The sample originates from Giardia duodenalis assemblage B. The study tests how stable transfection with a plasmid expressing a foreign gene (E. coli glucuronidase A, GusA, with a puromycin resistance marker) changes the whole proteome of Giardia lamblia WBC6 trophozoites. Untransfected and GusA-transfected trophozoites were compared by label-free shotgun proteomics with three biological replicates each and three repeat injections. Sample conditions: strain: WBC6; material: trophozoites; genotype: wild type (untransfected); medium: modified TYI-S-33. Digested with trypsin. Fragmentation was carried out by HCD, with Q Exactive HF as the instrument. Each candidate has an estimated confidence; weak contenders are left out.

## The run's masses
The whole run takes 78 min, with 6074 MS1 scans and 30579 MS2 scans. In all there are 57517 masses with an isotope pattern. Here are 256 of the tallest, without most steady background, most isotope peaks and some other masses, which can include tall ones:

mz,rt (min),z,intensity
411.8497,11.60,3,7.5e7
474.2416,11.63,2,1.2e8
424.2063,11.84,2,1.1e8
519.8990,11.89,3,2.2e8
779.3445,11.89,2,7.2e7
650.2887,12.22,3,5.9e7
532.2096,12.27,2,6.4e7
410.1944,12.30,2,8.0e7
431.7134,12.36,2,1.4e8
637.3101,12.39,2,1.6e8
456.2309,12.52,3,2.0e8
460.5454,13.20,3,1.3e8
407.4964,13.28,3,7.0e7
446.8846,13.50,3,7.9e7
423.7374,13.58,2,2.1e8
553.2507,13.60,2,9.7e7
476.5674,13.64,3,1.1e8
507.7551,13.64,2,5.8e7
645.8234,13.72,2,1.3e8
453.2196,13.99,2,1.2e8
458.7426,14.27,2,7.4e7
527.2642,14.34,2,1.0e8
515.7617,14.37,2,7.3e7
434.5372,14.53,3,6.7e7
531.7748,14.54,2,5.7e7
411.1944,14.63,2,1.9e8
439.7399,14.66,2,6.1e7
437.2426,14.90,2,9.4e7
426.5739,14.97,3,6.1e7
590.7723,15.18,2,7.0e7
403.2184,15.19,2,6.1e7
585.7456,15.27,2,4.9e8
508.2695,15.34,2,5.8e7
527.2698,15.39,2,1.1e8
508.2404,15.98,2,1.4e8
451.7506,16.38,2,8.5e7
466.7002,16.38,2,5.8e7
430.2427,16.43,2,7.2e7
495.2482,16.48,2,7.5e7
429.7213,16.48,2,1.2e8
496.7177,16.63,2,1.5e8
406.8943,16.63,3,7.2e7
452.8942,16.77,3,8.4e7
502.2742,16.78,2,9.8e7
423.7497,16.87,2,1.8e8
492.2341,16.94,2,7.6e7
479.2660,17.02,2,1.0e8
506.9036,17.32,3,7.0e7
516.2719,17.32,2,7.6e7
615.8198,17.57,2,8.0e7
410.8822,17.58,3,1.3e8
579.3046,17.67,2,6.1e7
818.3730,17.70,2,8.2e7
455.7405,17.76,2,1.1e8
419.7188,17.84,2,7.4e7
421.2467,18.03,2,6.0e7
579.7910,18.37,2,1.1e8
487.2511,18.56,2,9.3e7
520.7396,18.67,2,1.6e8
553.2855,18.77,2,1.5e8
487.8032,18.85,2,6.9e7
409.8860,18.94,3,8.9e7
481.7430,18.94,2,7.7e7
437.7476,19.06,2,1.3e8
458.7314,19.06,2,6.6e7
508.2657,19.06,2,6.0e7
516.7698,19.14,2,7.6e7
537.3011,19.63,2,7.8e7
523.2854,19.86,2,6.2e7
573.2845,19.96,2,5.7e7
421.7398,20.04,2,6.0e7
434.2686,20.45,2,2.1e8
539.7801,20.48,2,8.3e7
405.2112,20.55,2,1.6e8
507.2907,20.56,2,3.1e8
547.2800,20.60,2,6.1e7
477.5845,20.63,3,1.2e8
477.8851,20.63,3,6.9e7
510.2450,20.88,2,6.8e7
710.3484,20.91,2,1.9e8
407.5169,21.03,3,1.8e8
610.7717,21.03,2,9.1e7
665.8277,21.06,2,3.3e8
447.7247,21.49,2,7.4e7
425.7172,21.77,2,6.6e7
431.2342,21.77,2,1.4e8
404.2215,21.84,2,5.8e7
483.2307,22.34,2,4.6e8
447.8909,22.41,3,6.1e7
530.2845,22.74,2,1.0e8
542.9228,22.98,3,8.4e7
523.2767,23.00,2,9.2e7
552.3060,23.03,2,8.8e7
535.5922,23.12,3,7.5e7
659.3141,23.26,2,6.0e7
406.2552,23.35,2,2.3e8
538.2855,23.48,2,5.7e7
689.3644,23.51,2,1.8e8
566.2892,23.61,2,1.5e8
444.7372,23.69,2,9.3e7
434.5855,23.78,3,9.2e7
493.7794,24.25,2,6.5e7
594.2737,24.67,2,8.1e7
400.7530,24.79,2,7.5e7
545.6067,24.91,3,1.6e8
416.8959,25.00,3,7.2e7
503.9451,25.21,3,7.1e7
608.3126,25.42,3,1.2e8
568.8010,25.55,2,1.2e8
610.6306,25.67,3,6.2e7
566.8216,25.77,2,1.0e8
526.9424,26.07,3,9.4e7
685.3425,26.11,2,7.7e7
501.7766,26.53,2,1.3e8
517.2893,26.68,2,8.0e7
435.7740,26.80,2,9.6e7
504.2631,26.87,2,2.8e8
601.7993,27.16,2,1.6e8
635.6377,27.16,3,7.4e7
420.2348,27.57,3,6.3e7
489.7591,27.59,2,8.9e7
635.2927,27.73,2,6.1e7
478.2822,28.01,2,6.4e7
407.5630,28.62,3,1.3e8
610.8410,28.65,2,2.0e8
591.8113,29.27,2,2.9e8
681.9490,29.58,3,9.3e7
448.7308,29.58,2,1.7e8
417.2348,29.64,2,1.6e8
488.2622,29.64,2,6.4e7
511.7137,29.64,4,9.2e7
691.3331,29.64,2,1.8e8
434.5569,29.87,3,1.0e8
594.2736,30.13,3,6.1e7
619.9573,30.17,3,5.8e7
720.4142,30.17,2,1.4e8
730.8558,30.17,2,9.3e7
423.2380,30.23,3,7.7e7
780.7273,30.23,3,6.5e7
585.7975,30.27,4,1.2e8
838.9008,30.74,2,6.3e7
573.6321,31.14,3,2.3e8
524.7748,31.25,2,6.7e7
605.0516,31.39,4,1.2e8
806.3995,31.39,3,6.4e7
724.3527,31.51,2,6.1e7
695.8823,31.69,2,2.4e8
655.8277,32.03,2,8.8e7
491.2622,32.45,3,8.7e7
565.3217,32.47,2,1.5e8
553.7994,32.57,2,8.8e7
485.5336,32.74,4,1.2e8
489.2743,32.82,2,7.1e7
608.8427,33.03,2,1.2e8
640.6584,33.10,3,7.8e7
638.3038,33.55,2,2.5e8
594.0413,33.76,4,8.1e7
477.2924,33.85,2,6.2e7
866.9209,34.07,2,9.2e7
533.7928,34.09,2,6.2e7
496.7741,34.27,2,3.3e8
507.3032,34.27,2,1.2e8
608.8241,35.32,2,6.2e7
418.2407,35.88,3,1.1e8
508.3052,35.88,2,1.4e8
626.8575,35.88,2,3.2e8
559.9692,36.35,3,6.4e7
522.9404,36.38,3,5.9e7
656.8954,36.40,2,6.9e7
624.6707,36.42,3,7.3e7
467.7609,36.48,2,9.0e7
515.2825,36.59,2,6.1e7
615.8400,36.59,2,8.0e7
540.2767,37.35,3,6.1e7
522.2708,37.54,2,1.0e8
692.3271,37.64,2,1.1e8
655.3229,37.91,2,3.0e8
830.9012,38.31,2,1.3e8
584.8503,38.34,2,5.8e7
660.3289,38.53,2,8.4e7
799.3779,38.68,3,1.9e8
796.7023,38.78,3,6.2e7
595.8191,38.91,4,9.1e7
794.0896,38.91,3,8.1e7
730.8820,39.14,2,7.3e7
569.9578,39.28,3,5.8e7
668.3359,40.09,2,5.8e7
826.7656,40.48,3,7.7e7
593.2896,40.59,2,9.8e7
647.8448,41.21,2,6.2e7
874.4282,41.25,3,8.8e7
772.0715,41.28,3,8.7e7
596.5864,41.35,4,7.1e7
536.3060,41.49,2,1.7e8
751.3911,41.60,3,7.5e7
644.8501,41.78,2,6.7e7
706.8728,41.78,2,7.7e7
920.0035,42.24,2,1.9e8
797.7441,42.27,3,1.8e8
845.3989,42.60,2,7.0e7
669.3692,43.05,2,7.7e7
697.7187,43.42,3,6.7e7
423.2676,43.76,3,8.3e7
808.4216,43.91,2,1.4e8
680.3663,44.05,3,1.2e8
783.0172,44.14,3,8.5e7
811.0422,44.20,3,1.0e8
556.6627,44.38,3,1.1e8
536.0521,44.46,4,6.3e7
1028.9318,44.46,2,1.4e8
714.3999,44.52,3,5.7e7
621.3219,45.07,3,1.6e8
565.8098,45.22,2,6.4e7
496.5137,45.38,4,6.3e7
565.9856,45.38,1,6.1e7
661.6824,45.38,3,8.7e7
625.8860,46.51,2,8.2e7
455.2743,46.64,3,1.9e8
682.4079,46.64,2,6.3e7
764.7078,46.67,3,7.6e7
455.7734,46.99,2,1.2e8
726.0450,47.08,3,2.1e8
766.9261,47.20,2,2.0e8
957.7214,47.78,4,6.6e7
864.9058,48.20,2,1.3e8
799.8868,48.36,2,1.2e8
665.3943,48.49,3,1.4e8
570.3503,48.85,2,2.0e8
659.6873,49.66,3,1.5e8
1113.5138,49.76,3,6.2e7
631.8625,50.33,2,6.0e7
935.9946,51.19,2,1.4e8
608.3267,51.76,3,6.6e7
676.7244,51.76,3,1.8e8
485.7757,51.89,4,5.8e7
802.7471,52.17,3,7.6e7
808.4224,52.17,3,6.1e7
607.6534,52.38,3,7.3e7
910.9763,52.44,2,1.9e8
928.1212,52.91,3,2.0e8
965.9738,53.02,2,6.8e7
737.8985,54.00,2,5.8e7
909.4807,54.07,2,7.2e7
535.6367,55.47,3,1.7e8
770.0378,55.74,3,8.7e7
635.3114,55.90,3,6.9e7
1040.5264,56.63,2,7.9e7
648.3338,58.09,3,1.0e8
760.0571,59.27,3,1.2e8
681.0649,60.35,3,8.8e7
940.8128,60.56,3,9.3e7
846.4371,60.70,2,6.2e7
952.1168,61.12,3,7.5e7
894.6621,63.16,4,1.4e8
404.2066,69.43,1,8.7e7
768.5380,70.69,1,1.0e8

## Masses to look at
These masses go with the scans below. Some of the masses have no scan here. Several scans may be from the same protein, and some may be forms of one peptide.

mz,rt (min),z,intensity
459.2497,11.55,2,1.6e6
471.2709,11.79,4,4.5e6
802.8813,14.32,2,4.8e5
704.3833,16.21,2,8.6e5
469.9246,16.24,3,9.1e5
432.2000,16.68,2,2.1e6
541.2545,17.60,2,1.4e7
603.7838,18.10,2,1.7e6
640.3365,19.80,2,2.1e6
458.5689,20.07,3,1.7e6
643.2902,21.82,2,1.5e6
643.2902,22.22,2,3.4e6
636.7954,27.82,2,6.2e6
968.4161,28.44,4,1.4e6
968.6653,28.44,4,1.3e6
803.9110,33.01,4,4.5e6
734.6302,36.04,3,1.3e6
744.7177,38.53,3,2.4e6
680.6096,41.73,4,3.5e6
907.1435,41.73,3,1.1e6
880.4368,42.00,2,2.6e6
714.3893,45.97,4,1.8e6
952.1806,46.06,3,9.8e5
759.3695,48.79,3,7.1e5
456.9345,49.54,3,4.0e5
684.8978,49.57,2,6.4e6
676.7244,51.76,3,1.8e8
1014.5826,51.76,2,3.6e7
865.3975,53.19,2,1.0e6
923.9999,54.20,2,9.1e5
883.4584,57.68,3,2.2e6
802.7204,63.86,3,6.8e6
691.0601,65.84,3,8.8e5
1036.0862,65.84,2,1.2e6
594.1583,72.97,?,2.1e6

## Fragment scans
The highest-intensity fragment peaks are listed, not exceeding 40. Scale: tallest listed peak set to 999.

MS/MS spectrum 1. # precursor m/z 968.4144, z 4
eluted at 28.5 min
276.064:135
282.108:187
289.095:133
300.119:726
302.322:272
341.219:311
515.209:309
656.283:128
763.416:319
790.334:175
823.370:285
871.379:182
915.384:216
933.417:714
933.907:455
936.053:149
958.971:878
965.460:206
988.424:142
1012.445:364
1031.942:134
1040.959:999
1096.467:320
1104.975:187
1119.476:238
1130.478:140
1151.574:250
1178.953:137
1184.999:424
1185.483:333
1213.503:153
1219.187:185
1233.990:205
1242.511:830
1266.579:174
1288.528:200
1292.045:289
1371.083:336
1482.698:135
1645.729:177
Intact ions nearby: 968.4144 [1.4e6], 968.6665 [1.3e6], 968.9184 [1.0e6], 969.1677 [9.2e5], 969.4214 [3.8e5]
Fragment matches:
763.416 y6
965.460 y8 +SD
1151.574 y10 +SV
1266.579 y11 +D
1645.729 y14 +YTD
823.370 y14^2+
933.417 y16^2+ +GY
1012.445 y18^2+ +SA
1040.959 y19^2+ +G
1104.975 y20^2+ +Q
1184.999 y21^2+ +C(+57.02)
790.334 y21^3+
1242.511 y22^2+ +D
1292.045 y23^2+ +V
1371.083 y25^2+ +SA
1119.476 y31^3+
1219.187 y34^3+ +PSD
515.209 b5
871.379 b9
1130.478 b11 +C(+57.02)V
1288.528 b13 +SA
1031.942 y19-H2O^2+
1096.467 y20-NH3^2+
1233.990 y22-NH3^2+
276.064 int. DC(+57.02)
282.108 int. PSD-H2O
289.095 int. C(+57.02)Q
300.119 int. PSD
Peptide call: TNPSDPTGTC(+57.02)VSAVDC(+57.02)QGSAGYYTDDSVSDAKEC(+57.02)KK, good, 90%

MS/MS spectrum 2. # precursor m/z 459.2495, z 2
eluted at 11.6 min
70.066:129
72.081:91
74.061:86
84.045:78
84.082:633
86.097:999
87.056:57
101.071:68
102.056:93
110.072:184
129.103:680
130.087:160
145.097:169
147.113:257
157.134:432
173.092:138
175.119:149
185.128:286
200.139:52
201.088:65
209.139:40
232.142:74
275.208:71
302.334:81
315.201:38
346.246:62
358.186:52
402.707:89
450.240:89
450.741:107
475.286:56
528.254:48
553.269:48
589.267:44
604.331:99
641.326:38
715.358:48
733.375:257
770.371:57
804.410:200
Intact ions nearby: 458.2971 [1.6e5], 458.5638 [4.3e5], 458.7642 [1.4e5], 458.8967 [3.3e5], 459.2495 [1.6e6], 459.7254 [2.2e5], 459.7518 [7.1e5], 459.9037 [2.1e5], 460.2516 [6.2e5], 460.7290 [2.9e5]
Fragment matches:
147.113 y1 +K
275.208 y2 +K
346.246 y3 +A
475.286 y4 +E
604.331 y5 +E
733.375 y6 +E
804.410 y7 +A
402.707 y7^2+
185.128 b2 +LA
129.103 y1-H2O
130.087 y1-NH3
715.358 y6-H2O
358.186 y6-H2O^2+
157.134 a2
450.741 prec-NH3^2+
173.092 int. AE-CO
200.139 int. AK
201.088 int. AE
84.045 immonium E-H2O
84.082 immonium K-NH3
86.097 immonium L/I
102.056 immonium E
Peptide call: LAEEEAKK, firm, 99%

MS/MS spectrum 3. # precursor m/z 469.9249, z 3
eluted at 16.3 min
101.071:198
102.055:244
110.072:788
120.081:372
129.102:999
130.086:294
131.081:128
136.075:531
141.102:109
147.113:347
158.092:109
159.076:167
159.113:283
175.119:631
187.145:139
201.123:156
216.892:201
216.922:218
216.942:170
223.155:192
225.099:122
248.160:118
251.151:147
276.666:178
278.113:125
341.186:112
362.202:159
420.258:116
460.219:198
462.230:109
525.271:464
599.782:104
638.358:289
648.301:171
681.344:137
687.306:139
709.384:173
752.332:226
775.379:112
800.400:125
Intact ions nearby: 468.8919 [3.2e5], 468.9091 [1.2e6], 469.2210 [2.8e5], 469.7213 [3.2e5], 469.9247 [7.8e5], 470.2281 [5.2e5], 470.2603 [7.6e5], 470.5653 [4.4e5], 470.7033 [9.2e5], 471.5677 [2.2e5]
Fragment matches:
147.113 y1 +K
248.160 y2 +T
362.202 y3 +N
525.271 y4 +Y
638.358 y5 +I
709.384 y6 +A
129.102 y1-H2O
130.086 y1-NH3
120.081 b2-H2O^2+
341.186 b6-H2O^2+
101.071 immonium Q
136.075 immonium Y
Peptide call: KQIQNSAIYNTK, firm, 99%
Protein: Kinesin-like protein (QR46_0535, A0A132NZD8)

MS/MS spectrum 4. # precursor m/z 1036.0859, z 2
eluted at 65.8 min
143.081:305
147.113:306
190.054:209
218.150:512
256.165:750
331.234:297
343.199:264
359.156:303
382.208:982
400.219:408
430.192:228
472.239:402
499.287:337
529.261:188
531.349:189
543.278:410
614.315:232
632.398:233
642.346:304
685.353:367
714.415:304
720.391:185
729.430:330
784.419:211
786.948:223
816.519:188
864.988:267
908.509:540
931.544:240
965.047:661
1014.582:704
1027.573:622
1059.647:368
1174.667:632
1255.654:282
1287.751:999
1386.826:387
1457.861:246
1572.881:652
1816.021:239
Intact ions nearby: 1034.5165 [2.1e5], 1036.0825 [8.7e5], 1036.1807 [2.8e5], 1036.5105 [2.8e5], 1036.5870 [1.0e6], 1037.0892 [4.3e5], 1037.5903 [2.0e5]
Fragment matches:
147.113 y1 +K
218.150 y2 +A
331.234 y3 +L
531.349 y5 +SL
632.398 y6 +T
816.519 y8 +LA
931.544 y9 +D
1059.647 y10 +K
1174.667 y11 +D
1287.751 y12 +I
1386.826 y13 +V
1457.861 y14 +A
729.430 y14^2+
1572.881 y15 +D
786.948 y15^2+
864.988 y17^2+ +GV
1816.021 y18 +S
908.509 y18^2+
965.047 y19^2+ +I
143.081 b1 +(+43.01)-V
256.165 b2 +I
343.199 b3 +S
400.219 b4 +G
499.287 b5 +V
614.315 b6 +D
685.353 b7 +A
784.419 b8 +V
1255.654 b12
720.391 b14^2+ +LA
382.208 b4-H2O
1027.573 prec-NH3^2+
359.156 int. DKD
472.239 int. IDKD
Peptide call: (+43.01)-VISGVDAVIDKDLATSLLAK, good, 90%

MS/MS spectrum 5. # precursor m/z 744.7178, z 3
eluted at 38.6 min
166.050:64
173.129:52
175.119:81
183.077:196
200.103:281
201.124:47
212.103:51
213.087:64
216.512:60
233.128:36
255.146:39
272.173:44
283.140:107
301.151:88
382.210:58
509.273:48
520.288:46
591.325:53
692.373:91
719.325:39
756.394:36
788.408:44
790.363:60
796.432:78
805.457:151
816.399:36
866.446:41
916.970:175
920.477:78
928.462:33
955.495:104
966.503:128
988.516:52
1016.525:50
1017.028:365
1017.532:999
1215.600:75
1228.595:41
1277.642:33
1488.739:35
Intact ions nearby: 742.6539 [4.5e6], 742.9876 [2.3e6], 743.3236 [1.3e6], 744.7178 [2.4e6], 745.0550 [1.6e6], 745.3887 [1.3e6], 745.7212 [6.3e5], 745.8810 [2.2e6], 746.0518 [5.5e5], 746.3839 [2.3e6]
Fragment matches:
175.119 y1 +R
272.173 y2 +P
520.288 y4 +TF
591.325 y5 +A
692.373 y6 +T
805.457 y7 +L
920.477 y8 +D
1017.532 y9 +P
509.273 y9^2+
1277.642 y11 +PY
1488.739 y13 +PN
866.446 y15^2+ +SR
916.970 y16^2+ +T
966.503 y17^2+ +V
1017.028 y18^2+ +T
200.103 b2 +AQ
301.151 b3 +T
955.495 b9
1215.600 b11 +PY
255.146 y2-NH3
183.077 b2-NH3
283.140 b3-H2O
382.210 b4-H2O
173.129 int. TV-CO
201.124 int. TV
212.103 int. PN
213.087 int. PD
Peptide call: AQTVTSRPNPYPDLTATFPR, firm, 99%

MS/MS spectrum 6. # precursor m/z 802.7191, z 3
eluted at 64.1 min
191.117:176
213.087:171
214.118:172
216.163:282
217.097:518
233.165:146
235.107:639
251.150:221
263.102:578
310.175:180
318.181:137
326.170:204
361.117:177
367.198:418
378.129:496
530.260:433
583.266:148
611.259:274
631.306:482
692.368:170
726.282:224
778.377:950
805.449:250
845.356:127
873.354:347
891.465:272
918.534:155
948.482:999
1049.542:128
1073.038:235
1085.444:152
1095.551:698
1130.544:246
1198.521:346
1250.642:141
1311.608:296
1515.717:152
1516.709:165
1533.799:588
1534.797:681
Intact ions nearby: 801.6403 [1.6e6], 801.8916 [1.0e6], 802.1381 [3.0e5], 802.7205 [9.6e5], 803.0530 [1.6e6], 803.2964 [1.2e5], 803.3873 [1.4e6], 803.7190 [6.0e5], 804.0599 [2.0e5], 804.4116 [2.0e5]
Fragment matches:
310.175 y2 +YK
367.198 y3 +G
530.260 y4 +Y
631.306 y5 +T
778.377 y6 +F
891.465 y7 +I
948.482 y8 +G
1095.551 y9 +F
1533.799 y13
263.102 b2 +FD
378.129 b3 +D
873.354 b7
1085.444 b9 +PD
1198.521 b10 +L
1311.608 b11 +L
235.107 a2
845.356 a7
213.087 int. PD
251.150 int. LH
318.181 int. LFG
326.170 int. PDL
361.117 int. DMN
1534.797 y13 isotope
Peptide call: FDDMNLHPDLLFGIFTYGYK, firm, 99%

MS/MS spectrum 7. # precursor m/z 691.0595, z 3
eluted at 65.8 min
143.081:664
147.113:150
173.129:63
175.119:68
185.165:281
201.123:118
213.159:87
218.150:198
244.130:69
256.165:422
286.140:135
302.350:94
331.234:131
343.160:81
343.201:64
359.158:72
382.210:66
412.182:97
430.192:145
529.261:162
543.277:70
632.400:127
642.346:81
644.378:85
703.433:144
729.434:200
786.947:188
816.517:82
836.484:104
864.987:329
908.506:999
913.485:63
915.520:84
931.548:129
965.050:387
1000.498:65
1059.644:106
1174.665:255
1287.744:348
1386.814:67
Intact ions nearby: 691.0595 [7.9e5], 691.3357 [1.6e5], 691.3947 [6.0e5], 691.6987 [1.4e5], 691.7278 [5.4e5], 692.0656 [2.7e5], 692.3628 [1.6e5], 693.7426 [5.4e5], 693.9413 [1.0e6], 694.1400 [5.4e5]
Same neutral mass as scan 4, in a different charge state and at about the same time. The peaks in common include scan 4's y11, y12, y13, y14^2+, y15^2+, y17^2+, y18^2+ and y19^2+.
Fragment matches:
147.113 y1 +K
218.150 y2 +A
331.234 y3 +L
632.400 y6 +TSL
703.433 y7 +A
816.517 y8 +L
931.548 y9 +D
1059.644 y10 +K
1174.665 y11 +D
1287.744 y12 +I
644.378 y12^2+
1386.814 y13 +V
729.434 y14^2+ +A
786.947 y15^2+ +D
836.484 y16^2+ +V
864.987 y17^2+ +G
908.506 y18^2+ +S
965.050 y19^2+ +I
143.081 b1 +(+43.01)-V
256.165 b2 +I
343.201 b3 +S
201.123 y2-NH3
382.210 b4-H2O
185.165 int. VI-CO
213.159 int. VI
244.130 int. DK
286.140 int. VDA
343.160 int. GVDA
359.158 int. DKD
Peptide call: (+43.01)-VISGVDAVIDKDLATSLLAK, fair, 80% / something else, speculative, 20%

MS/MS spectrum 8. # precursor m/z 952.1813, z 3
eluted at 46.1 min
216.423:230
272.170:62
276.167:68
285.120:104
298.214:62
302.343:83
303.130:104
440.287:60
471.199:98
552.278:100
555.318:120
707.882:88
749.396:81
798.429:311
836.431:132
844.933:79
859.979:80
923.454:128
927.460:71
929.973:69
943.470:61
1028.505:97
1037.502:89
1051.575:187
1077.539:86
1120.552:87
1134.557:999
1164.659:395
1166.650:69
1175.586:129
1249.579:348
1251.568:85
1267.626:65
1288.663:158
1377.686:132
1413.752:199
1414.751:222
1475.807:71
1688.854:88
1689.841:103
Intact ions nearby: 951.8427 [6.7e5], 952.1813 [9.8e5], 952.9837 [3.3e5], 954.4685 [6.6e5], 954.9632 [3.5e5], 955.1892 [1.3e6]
Fragment matches:
276.167 y2 +TR
749.396 y7
836.431 y8 +S
923.454 y9 +S
1037.502 y10 +N
1134.557 y11 +P
1249.579 y12 +D
1377.686 y13 +K
1688.854 y16 +PTI
844.933 y16^2+
1120.552 y21^2+
298.214 b3 +LAL
1051.575 b10
1164.659 b11 +L
859.979 b16^2+
440.287 int. PTIK
Peptide call: LALTTLSHDVLPTIKDPNSSSAMAITR via the M+2 peak, good, 90%

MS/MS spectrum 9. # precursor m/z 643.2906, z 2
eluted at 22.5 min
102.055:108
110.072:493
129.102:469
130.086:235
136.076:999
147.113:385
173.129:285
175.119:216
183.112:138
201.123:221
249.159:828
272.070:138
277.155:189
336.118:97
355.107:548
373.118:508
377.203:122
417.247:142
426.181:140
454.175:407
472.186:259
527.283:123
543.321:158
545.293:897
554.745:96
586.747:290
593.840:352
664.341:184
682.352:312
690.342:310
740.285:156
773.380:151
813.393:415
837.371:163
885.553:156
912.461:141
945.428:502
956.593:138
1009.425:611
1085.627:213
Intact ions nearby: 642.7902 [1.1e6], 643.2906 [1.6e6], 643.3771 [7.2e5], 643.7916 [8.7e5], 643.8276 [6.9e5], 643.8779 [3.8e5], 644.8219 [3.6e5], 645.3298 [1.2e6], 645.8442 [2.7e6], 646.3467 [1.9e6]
Fragment matches:
175.119 y1 +R
417.247 y3 +IE
690.342 y6 +GTD
837.371 y7 +M(+15.99)
1009.425 y9 +GD
586.747 y10^2+ +Y
277.155 b2 +IY
773.380 y7-CH4SO
945.428 y9-CH4SO
554.745 y10-CH4SO^2+
249.159 a2
336.118 int. YGD
102.055 immonium E
136.076 immonium Y
Peptide call: IYGDM(+15.99)GTDIER, firm, 99%

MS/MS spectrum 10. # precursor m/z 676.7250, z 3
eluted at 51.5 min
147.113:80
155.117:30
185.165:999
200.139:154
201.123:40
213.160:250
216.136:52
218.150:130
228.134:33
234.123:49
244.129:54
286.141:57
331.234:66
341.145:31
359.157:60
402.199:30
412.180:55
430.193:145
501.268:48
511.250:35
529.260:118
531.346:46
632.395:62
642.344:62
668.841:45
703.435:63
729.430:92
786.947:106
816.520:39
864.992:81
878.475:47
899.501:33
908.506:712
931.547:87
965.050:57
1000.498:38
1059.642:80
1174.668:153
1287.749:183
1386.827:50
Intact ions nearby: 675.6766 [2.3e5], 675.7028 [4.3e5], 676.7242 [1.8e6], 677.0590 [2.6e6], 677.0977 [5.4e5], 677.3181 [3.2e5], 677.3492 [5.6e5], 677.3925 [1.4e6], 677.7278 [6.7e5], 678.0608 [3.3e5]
Compared with scan 4, this peptide measures about 43.00 Da lighter. The peaks in common include that scan's y11, y12, y13, y14^2+, y15^2+, y17^2+, y18^2+ and y19^2+. Shifted by that mass: scan 4's b2 to 213.160, b7 to 642.344.
Fragment matches:
147.113 y1 +K
218.150 y2 +A
331.234 y3 +L
531.346 y5 +SL
632.395 y6 +T
703.435 y7 +A
816.520 y8 +L
931.547 y9 +D
1059.642 y10 +K
1174.668 y11 +D
1287.749 y12 +I
1386.827 y13 +V
729.430 y14^2+ +A
786.947 y15^2+ +D
864.992 y17^2+ +GV
908.506 y18^2+ +S
965.050 y19^2+ +I
213.160 b2 +VI
642.344 b7
200.139 y2-H2O
201.123 y2-NH3
899.501 y18-H2O^2+
185.165 a2
216.136 int. DK-CO
244.129 int. DK
286.141 int. VDA
359.157 int. DKD
Peptide call: VISGVDAVIDKDLATSLLAK, firm, 99%

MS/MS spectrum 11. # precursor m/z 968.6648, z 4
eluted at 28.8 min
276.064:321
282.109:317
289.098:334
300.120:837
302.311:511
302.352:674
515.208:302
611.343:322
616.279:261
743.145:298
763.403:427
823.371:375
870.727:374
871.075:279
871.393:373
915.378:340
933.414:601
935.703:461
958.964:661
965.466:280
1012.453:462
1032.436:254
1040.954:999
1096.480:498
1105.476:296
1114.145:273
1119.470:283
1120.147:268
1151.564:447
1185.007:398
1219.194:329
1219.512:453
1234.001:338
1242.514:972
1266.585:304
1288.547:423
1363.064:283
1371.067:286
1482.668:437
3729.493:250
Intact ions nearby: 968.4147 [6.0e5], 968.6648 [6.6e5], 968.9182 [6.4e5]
Fragment matches:
763.403 y6
965.466 y8 +SD
1151.564 y10 +SV
1266.585 y11 +D
1482.668 y13 +TD
823.371 y14^2+ +Y
933.414 y16^2+ +GY
1012.453 y18^2+ +SA
1040.954 y19^2+ +G
1185.007 y21^2+ +C(+57.02)Q
1242.514 y22^2+ +D
1371.067 y25^2+ +SAV
1119.470 y31^3+
1219.194 y34^3+ +PSD
515.208 b5
871.393 b9
1288.547 b13
1032.436 y19-NH3^2+
1096.480 y20-NH3^2+
1234.001 y22-NH3^2+
276.064 int. DC(+57.02)
282.109 int. PSD-H2O
289.098 int. C(+57.02)Q
300.120 int. PSD
Peptide call: TNPSDPTGTC(+57.02)VSAVDC(+57.02)QGSAGYYTDDSVSDAKEC(+57.02)KK via the M+1 peak, good, 90%

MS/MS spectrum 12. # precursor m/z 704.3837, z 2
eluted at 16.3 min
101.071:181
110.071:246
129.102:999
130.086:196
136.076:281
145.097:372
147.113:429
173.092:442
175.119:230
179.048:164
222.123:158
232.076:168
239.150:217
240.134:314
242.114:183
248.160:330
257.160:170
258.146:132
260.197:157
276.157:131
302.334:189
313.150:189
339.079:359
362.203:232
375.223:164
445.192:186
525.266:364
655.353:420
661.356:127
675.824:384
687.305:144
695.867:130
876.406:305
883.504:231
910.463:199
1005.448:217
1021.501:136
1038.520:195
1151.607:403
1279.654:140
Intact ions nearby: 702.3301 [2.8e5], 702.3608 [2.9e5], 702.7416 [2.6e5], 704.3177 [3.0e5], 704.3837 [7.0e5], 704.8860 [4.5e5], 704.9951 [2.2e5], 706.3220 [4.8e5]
The same neutral mass as scan 3, in a different charge state and at about the same time. Shared peaks include that scan's y1, y2, y3 and y4.
Fragment matches:
147.113 y1 +K
248.160 y2 +T
362.203 y3 +N
525.266 y4 +Y
910.463 y8
1038.520 y9 +Q
1151.607 y10 +I
1279.654 y11 +Q
257.160 b2 +KQ
883.504 b8
129.102 y1-H2O
130.086 y1-NH3
1021.501 y9-NH3
239.150 b2-H2O
240.134 b2-NH3
695.867 prec-NH3^2+
101.071 immonium Q
136.076 immonium Y
Peptide call: KQIQNSAIYNTK, firm, 99%
Protein: Kinesin-like protein (QR46_0535, A0A132NZD8)

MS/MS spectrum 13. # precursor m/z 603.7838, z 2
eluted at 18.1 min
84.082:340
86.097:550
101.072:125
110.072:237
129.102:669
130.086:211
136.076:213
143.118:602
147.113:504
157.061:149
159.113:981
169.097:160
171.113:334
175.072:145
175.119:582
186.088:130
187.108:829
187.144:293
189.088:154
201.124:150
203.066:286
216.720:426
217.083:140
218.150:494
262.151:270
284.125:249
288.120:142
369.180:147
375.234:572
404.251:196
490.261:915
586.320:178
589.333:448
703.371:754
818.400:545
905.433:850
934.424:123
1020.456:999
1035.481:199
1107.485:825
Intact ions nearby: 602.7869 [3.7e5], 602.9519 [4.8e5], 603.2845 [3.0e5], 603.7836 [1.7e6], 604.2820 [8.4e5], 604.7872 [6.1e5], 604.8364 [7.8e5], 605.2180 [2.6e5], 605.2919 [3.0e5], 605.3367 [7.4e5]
Fragment matches:
175.119 y1 +R
262.151 y2 +S
375.234 y3 +L
490.261 y4 +D
589.333 y5 +V
703.371 y6 +N
818.400 y7 +D
905.433 y8 +S
1020.456 y9 +D
1107.485 y10 +S
187.108 b2 +VS
169.097 b2-H2O
284.125 b3-H2O
159.113 a2
175.072 int. SD-CO
201.124 int. LS
203.066 int. SD
86.097 immonium L/I
Peptide call: VSDSDNVDLSR, firm, 99%

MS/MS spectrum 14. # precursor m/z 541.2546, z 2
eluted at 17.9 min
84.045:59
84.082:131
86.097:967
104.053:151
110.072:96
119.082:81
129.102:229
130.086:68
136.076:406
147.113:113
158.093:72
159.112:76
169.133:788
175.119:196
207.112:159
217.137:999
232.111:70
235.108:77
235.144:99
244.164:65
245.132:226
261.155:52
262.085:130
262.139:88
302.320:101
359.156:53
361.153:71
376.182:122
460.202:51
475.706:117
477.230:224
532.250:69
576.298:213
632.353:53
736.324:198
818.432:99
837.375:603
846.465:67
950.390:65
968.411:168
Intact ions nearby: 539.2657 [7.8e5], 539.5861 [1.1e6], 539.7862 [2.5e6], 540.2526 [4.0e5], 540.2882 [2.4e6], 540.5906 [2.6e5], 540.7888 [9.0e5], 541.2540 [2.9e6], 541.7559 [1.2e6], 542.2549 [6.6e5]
Fragment matches:
147.113 y1 +K
262.139 y2 +D
376.182 y3 +N
477.230 y4 +T
576.298 y5 +V
736.324 y6 +C(+57.02)
837.375 y7 +T
968.411 y8 +M
245.132 b2 +IM
129.102 y1-H2O
130.086 y1-NH3
359.156 y3-NH3
460.202 y4-NH3
475.706 y8-H2O^2+
217.137 a2
532.250 prec-H2O^2+
262.085 int. TC(+57.02)
361.153 int. TC(+57.02)V
84.082 immonium K-NH3
86.097 immonium L/I
104.053 immonium M
Peptide call: IMTC(+57.02)VTNDK, firm, 99%

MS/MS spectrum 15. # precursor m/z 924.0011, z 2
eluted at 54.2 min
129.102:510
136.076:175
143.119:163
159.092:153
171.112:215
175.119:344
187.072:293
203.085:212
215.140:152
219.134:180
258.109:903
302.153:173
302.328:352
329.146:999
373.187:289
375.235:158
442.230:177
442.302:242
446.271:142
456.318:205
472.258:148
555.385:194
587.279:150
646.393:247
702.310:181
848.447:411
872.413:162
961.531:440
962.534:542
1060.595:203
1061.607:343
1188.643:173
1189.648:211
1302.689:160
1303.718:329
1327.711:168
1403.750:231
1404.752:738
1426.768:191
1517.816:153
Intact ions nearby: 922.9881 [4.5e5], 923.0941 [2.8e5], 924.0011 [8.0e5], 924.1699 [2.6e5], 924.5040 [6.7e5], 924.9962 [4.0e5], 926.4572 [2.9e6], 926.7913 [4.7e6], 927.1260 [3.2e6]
Fragment matches:
175.119 y1 +R
375.235 y3 +SI
446.271 y4 +A
646.393 y6 +SL
848.447 y8 +SD
961.531 y9 +I
1060.595 y10 +V
1403.750 y13 +TNQ
187.072 b2 +DA
258.109 b3 +A
329.146 b4 +A
442.230 b5 +I
215.140 int. IT
962.534 y9 isotope
1061.607 y10 isotope
1404.752 y13 isotope
Peptide call: DAAAITNQVISDSLASIR via the M+2 peak, good, 85% / something else, speculative, 15%

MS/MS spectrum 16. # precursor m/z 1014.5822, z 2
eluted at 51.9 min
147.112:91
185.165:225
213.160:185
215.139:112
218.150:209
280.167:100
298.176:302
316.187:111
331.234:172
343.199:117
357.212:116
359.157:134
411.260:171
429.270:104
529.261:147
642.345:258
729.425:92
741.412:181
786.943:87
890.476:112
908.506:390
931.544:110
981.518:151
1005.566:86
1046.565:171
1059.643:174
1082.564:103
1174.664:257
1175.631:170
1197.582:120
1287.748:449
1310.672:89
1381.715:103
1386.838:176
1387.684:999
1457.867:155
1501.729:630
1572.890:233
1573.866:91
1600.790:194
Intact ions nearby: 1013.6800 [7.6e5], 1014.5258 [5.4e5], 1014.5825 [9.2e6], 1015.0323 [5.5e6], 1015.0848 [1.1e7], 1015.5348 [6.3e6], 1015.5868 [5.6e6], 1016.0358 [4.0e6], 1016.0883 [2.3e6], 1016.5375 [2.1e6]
The same neutral mass as scan 10, at another charge and at about the same time. Recurring here: that scan's y3, y9, y10, y11, y12, y14^2+, y15^2+ and y18^2+.
Fragment matches:
147.112 y1 +K
218.150 y2 +A
331.234 y3 +L
931.544 y9
1059.643 y10 +K
1174.664 y11 +D
1287.748 y12 +I
1457.867 y14 +AV
729.425 y14^2+
1572.890 y15 +D
786.943 y15^2+
908.506 y18^2+ +SGV
213.160 b2 +VI
357.212 b4 +SG
642.345 b7 +VDA
741.412 b8 +V
185.165 a2
359.157 int. DKD
Peptide call: VISGVDAVIDKDLATSLLAK, firm, 99%
Further peaks fit a co-eluting peptide: LTTLVNPDEGVTELMVAAR/2 at m/z 1015.03, with b2 215.139, b3 316.187, b4 429.270, y8 890.476, y10 1046.565, y13 1387.684, y14 1501.729, y15 1600.790

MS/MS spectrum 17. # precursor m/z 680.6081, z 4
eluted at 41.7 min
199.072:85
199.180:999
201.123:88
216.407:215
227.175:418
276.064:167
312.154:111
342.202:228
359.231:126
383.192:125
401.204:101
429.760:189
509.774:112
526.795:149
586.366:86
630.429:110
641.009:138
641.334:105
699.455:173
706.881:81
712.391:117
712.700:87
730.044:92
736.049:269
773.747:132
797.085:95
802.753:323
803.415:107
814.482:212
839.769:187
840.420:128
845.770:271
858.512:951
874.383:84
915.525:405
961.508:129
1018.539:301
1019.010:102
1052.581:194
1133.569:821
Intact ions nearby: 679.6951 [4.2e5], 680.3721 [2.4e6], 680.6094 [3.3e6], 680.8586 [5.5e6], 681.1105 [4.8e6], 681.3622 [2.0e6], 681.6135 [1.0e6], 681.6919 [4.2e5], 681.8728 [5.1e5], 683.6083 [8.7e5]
Fragment matches:
586.366 y5
699.455 y6 +L
814.482 y7 +D
915.525 y8 +T
1052.581 y9 +H
526.795 y9^2+
706.881 y13^2+
641.009 y17^3+
1018.539 y18^2+ +D
736.049 y20^3+ +AV
773.747 y21^3+ +I
802.753 y22^3+ +S
845.770 y23^3+ +E
401.204 b4
383.192 b4-H2O
342.202 int. DLL
Peptide call: ALESIAVDHKQDAAAFHTDLLNIAR, firm, 99%

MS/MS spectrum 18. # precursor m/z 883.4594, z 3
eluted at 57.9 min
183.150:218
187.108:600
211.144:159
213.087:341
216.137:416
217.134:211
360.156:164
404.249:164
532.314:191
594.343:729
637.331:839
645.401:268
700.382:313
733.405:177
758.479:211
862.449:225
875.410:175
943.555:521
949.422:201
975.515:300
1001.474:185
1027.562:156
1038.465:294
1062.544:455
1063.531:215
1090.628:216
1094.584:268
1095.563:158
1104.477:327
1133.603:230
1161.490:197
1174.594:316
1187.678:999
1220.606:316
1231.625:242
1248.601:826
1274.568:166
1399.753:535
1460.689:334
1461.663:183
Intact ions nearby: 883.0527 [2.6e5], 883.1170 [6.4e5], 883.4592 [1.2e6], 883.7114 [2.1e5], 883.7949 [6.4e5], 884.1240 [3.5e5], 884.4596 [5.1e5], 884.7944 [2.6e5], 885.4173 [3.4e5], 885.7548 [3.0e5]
Fragment matches: no assignments
Peptide call: no peptide assigned

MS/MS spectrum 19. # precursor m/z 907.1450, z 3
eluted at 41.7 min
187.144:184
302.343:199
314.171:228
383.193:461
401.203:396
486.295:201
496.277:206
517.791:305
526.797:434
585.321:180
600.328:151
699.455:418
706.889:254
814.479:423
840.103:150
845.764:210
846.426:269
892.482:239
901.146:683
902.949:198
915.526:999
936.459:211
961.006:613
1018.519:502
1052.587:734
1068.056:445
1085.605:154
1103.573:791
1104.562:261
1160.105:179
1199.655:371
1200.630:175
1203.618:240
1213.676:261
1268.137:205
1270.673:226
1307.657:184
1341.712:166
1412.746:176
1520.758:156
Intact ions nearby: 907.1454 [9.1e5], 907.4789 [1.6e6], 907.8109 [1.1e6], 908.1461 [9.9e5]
The same neutral mass as scan 17, at another charge and at about the same time. The peaks in common include scan 17's y6, y7, y8, y9, y9^2+, y13^2+, y18^2+ and y23^3+.
Fragment matches:
699.455 y6
814.479 y7 +D
915.526 y8 +T
1052.587 y9 +H
526.797 y9^2+
1199.655 y10 +F
600.328 y10^2+
1270.673 y11 +A
1341.712 y12 +A
1412.746 y13 +A
706.889 y13^2+
892.482 y16^2+ +KQD
961.006 y17^2+ +H
1018.519 y18^2+ +D
1068.056 y19^2+ +V
1103.573 y20^2+ +A
1160.105 y21^2+ +I
1203.618 y22^2+ +S
1268.137 y23^2+ +E
845.764 y23^3+
314.171 b3 +ALE
401.203 b4 +S
585.321 b6 +IA
1307.657 b12
1520.758 b15 +AAA
902.949 b17^2+ +FH
517.791 y9-H2O^2+
383.193 b4-H2O
496.277 b5-H2O
901.146 prec-H2O^3+
Peptide call: ALESIAVDHKQDAAAFHTDLLNIAR, firm, 99%

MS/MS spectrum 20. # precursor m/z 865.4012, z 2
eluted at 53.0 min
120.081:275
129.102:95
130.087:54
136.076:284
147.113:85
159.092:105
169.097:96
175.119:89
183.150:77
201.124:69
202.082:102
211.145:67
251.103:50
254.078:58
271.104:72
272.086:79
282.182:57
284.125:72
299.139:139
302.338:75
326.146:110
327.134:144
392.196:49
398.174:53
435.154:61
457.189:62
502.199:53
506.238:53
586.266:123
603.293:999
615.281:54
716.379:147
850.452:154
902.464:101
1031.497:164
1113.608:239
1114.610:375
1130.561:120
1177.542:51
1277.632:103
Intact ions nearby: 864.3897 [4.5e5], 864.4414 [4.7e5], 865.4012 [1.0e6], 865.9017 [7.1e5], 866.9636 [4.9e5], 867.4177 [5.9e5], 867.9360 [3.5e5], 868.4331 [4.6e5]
Fragment matches: no assignments
Peptide call: unknown

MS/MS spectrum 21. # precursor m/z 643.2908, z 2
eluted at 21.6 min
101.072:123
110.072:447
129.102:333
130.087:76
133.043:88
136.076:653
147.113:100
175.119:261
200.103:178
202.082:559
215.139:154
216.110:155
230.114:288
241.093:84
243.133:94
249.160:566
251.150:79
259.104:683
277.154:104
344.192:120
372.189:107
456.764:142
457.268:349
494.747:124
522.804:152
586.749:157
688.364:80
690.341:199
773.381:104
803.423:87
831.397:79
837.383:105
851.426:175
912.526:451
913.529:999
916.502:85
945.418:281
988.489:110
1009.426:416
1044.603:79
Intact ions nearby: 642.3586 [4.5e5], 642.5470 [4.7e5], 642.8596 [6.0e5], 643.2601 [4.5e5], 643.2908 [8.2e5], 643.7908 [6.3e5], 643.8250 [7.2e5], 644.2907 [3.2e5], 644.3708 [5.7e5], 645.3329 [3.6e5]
The same precursor as scan 9. Recurring here: that scan's b2, y1, y6, y7, y9 and y10^2+.
Fragment matches:
175.119 y1 +R
690.341 y6
837.383 y7 +M(+15.99)
1009.426 y9 +GD
586.749 y10^2+ +Y
277.154 b2 +IY
773.381 y7-CH4SO
249.160 a2
136.076 immonium Y
Peptide call: IYGDM(+15.99)GTDIER, firm, 99%

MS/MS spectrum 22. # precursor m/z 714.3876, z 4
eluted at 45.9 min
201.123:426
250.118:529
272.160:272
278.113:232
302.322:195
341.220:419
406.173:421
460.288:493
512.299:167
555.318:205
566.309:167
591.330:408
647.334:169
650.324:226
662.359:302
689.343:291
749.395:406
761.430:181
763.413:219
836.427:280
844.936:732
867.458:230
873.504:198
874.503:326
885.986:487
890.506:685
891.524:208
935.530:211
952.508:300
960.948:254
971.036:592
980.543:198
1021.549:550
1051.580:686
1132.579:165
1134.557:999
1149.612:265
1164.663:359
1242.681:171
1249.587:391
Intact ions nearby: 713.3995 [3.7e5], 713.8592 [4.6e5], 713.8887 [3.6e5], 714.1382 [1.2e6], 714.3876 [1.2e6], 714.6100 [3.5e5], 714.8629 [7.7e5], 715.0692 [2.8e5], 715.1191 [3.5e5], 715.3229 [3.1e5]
Fragment matches:
460.288 y4
591.330 y5 +M
662.359 y6 +A
749.395 y7 +S
836.427 y8 +S
1134.557 y11 +PNS
1249.587 y12 +D
689.343 y13^2+ +K
844.936 y16^2+ +PTI
952.508 b9
1051.580 b10 +V
1164.663 b11 +L
201.123 int. LS
555.318 int. PTIKD
Peptide call: LALTTLSHDVLPTIKDPNSSSAMAITR via the M+2 peak, good, 90%

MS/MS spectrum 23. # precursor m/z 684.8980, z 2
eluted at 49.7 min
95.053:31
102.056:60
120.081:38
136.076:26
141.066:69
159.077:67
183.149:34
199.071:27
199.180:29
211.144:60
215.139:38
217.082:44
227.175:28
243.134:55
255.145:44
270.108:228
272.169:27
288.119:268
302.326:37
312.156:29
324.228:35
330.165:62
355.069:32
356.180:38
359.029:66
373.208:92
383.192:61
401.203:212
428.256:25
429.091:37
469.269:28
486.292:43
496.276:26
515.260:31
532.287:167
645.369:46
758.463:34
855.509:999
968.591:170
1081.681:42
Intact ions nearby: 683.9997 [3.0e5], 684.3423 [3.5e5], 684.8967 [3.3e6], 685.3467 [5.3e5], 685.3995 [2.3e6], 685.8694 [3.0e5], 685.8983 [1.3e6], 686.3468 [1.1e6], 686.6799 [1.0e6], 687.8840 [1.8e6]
Fragment matches:
272.169 y2 +PR
532.287 y4 +PY
645.369 y5 +L
758.463 y6 +L
855.509 y7 +P
428.256 y7^2+
968.591 y8 +L
1081.681 y9 +I
159.077 b2 +AS
288.119 b3 +E
401.203 b4 +I
255.145 y2-NH3
515.260 y4-NH3
141.066 b2-H2O
270.108 b3-H2O
383.192 b4-H2O
496.276 b5-H2O
373.208 a4
183.149 int. LP-CO
199.071 int. SE-H2O
199.180 int. IL-CO
211.144 int. LP
215.139 int. EI-CO
217.082 int. SE
227.175 int. IL
243.134 int. EI
312.156 int. SEI-H2O
324.228 int. ILP
330.165 int. SEI
102.056 immonium E
136.076 immonium Y
Peptide call: ASEILPLLPYPR, firm, 99%

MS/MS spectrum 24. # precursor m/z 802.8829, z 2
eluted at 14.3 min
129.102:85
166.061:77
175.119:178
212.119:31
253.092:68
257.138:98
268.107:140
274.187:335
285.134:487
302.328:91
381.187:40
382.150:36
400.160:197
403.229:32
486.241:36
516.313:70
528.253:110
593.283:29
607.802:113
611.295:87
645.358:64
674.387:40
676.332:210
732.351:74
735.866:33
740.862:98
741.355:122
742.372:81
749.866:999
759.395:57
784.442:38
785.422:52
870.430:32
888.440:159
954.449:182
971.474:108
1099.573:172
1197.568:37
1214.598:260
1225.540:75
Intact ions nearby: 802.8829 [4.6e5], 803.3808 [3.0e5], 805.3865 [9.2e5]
Fragment matches:
741.355 b8
129.102 y1-H2O
Peptide call: IGEAPGSEIC(+57.02)TAASGGK, speculative, 35% / something else, fair, 65%

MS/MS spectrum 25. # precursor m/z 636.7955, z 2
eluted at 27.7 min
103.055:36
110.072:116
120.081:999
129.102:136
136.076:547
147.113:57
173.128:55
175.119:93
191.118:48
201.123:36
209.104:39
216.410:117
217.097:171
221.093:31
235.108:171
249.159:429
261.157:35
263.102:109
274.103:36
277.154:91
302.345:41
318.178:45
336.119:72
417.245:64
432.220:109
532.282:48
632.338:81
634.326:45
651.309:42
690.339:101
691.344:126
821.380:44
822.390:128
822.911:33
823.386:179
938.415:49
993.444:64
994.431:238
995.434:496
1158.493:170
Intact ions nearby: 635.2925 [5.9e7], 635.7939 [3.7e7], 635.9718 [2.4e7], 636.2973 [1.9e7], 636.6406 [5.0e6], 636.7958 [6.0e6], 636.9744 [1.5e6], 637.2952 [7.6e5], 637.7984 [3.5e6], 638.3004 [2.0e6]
Fragment matches:
175.119 y1 +R
417.245 y3 +IE
690.339 y6 +GTD
821.380 y7 +M
993.444 y9 +GD
277.154 b2 +IY
249.159 a2
274.103 int. GTD
336.119 int. YGD
136.076 immonium Y
691.344 y6 isotope
822.390 y7 isotope
823.386 y7 2nd isotope
Peptide call: IYGDMGTDIER via the M+3 peak, good, 85% / something else, speculative, 15%

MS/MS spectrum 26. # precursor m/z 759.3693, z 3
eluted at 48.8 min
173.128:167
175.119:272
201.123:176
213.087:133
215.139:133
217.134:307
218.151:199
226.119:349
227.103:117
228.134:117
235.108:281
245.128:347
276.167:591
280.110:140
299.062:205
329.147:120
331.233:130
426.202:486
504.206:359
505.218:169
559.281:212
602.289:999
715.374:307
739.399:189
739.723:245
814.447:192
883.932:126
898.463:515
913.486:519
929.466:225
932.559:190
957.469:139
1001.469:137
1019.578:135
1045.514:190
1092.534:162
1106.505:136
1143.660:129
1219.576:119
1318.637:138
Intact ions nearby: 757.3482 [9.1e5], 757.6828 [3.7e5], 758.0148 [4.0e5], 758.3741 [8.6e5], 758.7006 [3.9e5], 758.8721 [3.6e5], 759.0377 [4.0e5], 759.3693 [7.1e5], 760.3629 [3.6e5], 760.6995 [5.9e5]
Fragment matches: no assignments
Peptide call: unidentified

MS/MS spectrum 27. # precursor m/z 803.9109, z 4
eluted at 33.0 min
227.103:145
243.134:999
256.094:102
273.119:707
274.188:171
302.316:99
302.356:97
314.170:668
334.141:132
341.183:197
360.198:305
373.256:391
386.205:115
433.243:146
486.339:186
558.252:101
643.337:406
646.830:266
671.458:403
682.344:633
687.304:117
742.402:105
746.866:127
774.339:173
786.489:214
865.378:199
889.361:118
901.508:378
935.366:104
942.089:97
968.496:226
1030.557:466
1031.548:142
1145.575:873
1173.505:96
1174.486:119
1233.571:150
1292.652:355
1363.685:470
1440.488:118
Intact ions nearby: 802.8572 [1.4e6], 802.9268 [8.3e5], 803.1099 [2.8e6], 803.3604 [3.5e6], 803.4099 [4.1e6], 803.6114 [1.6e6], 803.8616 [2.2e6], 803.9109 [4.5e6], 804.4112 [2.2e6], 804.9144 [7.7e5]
Fragment matches: no assignments
Peptide call: no confident match
Seems to contain ions of: LEAFDEDDGKIVVR/2 at m/z 803.41, with b2 243.134, y2 274.188, b3 314.170, y3 373.256, y4 486.339, y6 671.458, y7 786.489, y8 901.508, b8 935.366, y9 1030.557, y10 1145.575, b11 1233.571, y11 1292.652, y12 1363.685

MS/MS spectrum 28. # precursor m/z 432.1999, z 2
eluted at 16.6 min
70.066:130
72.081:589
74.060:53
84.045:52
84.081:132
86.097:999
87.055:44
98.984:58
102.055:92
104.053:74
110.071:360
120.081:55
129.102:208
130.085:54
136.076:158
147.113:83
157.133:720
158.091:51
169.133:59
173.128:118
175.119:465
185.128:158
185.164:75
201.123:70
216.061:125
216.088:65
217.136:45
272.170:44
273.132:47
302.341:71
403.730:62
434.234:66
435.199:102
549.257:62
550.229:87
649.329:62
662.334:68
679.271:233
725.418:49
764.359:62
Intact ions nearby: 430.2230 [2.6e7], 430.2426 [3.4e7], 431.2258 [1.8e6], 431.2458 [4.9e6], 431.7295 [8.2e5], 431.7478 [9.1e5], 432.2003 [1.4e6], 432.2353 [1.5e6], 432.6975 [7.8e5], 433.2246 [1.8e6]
Fragment matches:
175.119 y1 +R
435.199 y3 +ME
550.229 y4 +D
679.271 y5 +E
185.128 b2 +AI
158.091 y1-NH3
157.133 a2
84.045 immonium E-H2O
86.097 immonium L/I
102.055 immonium E
104.053 immonium M
Peptide call: AIEDMER, fair, 70% / ALEDMER, speculative, 30%
Protein: Kinesin-like protein (QR46_0535, A0A132NZD8)

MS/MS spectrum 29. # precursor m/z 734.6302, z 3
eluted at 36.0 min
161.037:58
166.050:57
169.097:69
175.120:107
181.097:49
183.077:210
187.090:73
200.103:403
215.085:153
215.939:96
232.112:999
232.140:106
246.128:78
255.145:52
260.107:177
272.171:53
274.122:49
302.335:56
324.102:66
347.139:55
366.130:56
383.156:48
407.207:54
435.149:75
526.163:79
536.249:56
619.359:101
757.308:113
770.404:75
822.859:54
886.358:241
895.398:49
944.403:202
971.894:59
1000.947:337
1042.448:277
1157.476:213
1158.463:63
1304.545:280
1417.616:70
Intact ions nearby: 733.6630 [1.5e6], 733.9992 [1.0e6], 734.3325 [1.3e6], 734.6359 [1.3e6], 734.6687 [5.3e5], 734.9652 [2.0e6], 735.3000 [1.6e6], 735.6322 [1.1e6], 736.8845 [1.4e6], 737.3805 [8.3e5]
Fragment matches:
175.120 y1 +R
232.140 y2 +G
757.308 y6
886.358 y7 +E
1042.448 y9 +GV
1157.476 y10 +D
1304.545 y11 +F
1417.616 y12 +I
971.894 y16^2+
260.107 b2 +C(+57.02)V
347.139 b3 +S
232.112 a2
246.128 int. C(+57.02)I-CO
274.122 int. C(+57.02)I
324.102 int. YC(+57.02)
366.130 int. SDY
526.163 int. SDYC(+57.02)
Peptide call: C(+57.02)VSDYC(+57.02)IFDGVEC(+57.02)NNHGR, firm, 99%

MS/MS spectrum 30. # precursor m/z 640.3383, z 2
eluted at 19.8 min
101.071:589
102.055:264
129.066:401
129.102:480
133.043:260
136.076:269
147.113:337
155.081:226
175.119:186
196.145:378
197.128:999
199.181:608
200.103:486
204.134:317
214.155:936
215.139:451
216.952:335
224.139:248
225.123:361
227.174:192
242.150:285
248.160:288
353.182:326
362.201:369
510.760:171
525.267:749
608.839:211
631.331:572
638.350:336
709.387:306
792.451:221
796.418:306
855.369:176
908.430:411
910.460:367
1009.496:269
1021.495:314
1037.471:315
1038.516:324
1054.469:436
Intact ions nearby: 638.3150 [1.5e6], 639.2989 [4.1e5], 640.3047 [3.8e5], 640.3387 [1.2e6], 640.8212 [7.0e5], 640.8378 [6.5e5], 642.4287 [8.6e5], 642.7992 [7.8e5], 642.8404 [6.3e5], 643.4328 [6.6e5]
Relative to scan 12, the neutral mass is about 128.09 Da lighter. Shared peaks include that scan's y1, y2, y3, y4, y8 and y9.
Fragment matches:
147.113 y1 +K
248.160 y2 +T
362.201 y3 +N
525.267 y4 +Y
638.350 y5 +I
709.387 y6 +A
796.418 y7 +S
910.460 y8 +N
1038.516 y9 +Q
242.150 b2 +QI
129.102 y1-H2O
1021.495 y9-NH3
510.760 y9-H2O^2+
224.139 b2-H2O
225.123 b2-NH3
353.182 b3-NH3
101.071 a1
214.155 a2
631.331 prec-H2O^2+
136.076 immonium Y
Peptide call: QIQNSAIYNTK, firm, 99%
Protein: Kinesin-like protein (QR46_0535, A0A132NZD8)

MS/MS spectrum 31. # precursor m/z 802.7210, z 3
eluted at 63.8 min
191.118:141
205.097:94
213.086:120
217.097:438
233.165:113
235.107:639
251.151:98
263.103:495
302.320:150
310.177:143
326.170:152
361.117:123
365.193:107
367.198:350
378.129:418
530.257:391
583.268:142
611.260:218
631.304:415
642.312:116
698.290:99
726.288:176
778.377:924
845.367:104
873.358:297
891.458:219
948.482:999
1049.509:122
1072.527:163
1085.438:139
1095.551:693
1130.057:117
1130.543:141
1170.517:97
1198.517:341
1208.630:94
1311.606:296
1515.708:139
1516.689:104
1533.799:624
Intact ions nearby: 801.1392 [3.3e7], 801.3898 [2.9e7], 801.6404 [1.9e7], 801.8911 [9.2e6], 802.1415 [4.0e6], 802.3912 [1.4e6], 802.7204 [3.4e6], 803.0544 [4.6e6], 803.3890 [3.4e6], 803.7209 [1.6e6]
The same precursor as scan 6 and at about the same time. The peaks in common include that scan's y3, y4, y5, y6, y7, y8, y9 and y13.
Fragment matches:
310.177 y2 +YK
367.198 y3 +G
530.257 y4 +Y
631.304 y5 +T
778.377 y6 +F
891.458 y7 +I
948.482 y8 +G
1095.551 y9 +F
1208.630 y10 +L
1533.799 y13 +PDL
1072.527 y18^2+
1130.057 y19^2+ +D
263.103 b2 +FD
378.129 b3 +D
873.358 b7
1085.438 b9 +PD
1198.517 b10 +L
1311.606 b11 +L
1515.708 b13 +FG
1130.543 b19^2+
235.107 a2
845.367 a7
205.097 int. FG
213.086 int. PD
251.151 int. LH
326.170 int. PDL
361.117 int. DMN
365.193 int. NLH
Peptide call: FDDMNLHPDLLFGIFTYGYK, firm, 99%

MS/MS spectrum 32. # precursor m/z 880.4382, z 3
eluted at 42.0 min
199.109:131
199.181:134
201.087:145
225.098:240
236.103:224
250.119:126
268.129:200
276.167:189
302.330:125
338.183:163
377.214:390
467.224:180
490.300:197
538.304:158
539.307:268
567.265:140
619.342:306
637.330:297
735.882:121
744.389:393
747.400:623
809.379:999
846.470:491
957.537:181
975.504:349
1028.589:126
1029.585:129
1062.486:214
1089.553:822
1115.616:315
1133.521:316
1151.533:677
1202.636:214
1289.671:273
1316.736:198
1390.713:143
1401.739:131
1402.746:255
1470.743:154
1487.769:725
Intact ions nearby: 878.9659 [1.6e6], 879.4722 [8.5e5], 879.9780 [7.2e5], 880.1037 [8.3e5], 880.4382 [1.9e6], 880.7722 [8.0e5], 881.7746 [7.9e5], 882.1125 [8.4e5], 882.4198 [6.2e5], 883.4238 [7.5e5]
Fragment matches:
276.167 y2 +TR
377.214 y3 +T
490.300 y4 +L
619.342 y5 +E
747.400 y6 +Q
846.470 y7 +V
975.504 y8 +E
1089.553 y9 +N
1202.636 y10 +L
1289.671 y11 +S
1390.713 y12 +T
1487.769 y13 +P
744.389 y13^2+
225.098 b2 +SH
338.183 b3 +L
467.224 b4 +E
637.330 b6 +GL
809.379 b8 +GD
1151.533 b12
1470.743 y13-NH3
735.882 y13-NH3^2+
1062.486 b11-H2O
1133.521 b12-H2O
567.265 b12-H2O^2+
199.109 int. PT
Peptide call: SHLEGLGDPSSAPTSLNEVQELTTR via the M+1 peak, firm, 99%

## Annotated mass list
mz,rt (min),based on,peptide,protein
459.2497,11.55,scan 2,LAEEEAKK,-
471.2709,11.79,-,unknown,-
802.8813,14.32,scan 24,IGEAPGSEIC(+57.02)TAASGGK (only a guess),-
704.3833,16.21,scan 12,KQIQNSAIYNTK,Kinesin-like protein (A0A132NZD8)
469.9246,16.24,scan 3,KQIQNSAIYNTK,Kinesin-like protein (A0A132NZD8)
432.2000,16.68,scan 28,AIEDMER (I or L uncertain),Kinesin-like protein (A0A132NZD8)
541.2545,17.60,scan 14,IMTC(+57.02)VTNDK,-
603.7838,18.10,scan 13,VSDSDNVDLSR,-
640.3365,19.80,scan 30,QIQNSAIYNTK,Kinesin-like protein (A0A132NZD8)
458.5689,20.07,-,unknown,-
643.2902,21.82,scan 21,IYGDM(+15.99)GTDIER,-
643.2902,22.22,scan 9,IYGDM(+15.99)GTDIER,-
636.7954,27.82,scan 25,IYGDMGTDIER via the M+3 peak,-
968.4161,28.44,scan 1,TNPSDPTGTC(+57.02)VSAVDC(+57.02)QGSAGYYTDDSVSDAKEC(+57.02)KK,-
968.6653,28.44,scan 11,TNPSDPTGTC(+57.02)VSAVDC(+57.02)QGSAGYYTDDSVSDAKEC(+57.02)KK via the M+1 peak,-
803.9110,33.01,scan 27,unknown,-
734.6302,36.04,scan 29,C(+57.02)VSDYC(+57.02)IFDGVEC(+57.02)NNHGR,-
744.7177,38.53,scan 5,AQTVTSRPNPYPDLTATFPR,-
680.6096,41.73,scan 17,ALESIAVDHKQDAAAFHTDLLNIAR,-
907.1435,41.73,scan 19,ALESIAVDHKQDAAAFHTDLLNIAR,-
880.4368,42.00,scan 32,SHLEGLGDPSSAPTSLNEVQELTTR via the M+1 peak,-
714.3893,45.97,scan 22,LALTTLSHDVLPTIKDPNSSSAMAITR via the M+2 peak,-
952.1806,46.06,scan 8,LALTTLSHDVLPTIKDPNSSSAMAITR via the M+2 peak,-
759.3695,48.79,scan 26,unknown,-
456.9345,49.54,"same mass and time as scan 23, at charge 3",ASEILPLLPYPR,-
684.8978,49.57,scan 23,ASEILPLLPYPR,-
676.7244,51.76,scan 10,VISGVDAVIDKDLATSLLAK,-
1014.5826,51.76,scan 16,VISGVDAVIDKDLATSLLAK,-
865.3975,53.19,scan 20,unknown,-
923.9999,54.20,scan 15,DAAAITNQVISDSLASIR via the M+2 peak,-
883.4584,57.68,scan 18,unknown,-
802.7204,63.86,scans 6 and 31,FDDMNLHPDLLFGIFTYGYK,-
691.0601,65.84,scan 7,(+43.01)-VISGVDAVIDKDLATSLLAK (uncertain),-
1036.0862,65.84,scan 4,(+43.01)-VISGVDAVIDKDLATSLLAK,-
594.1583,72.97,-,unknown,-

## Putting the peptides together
- Scans 3, 12, 28 and 30: 3 peptides of Kinesin-like protein (QR46_0535, A0A132NZD8). These scans cover residues 724-730 and 940-951 of its 998 residues.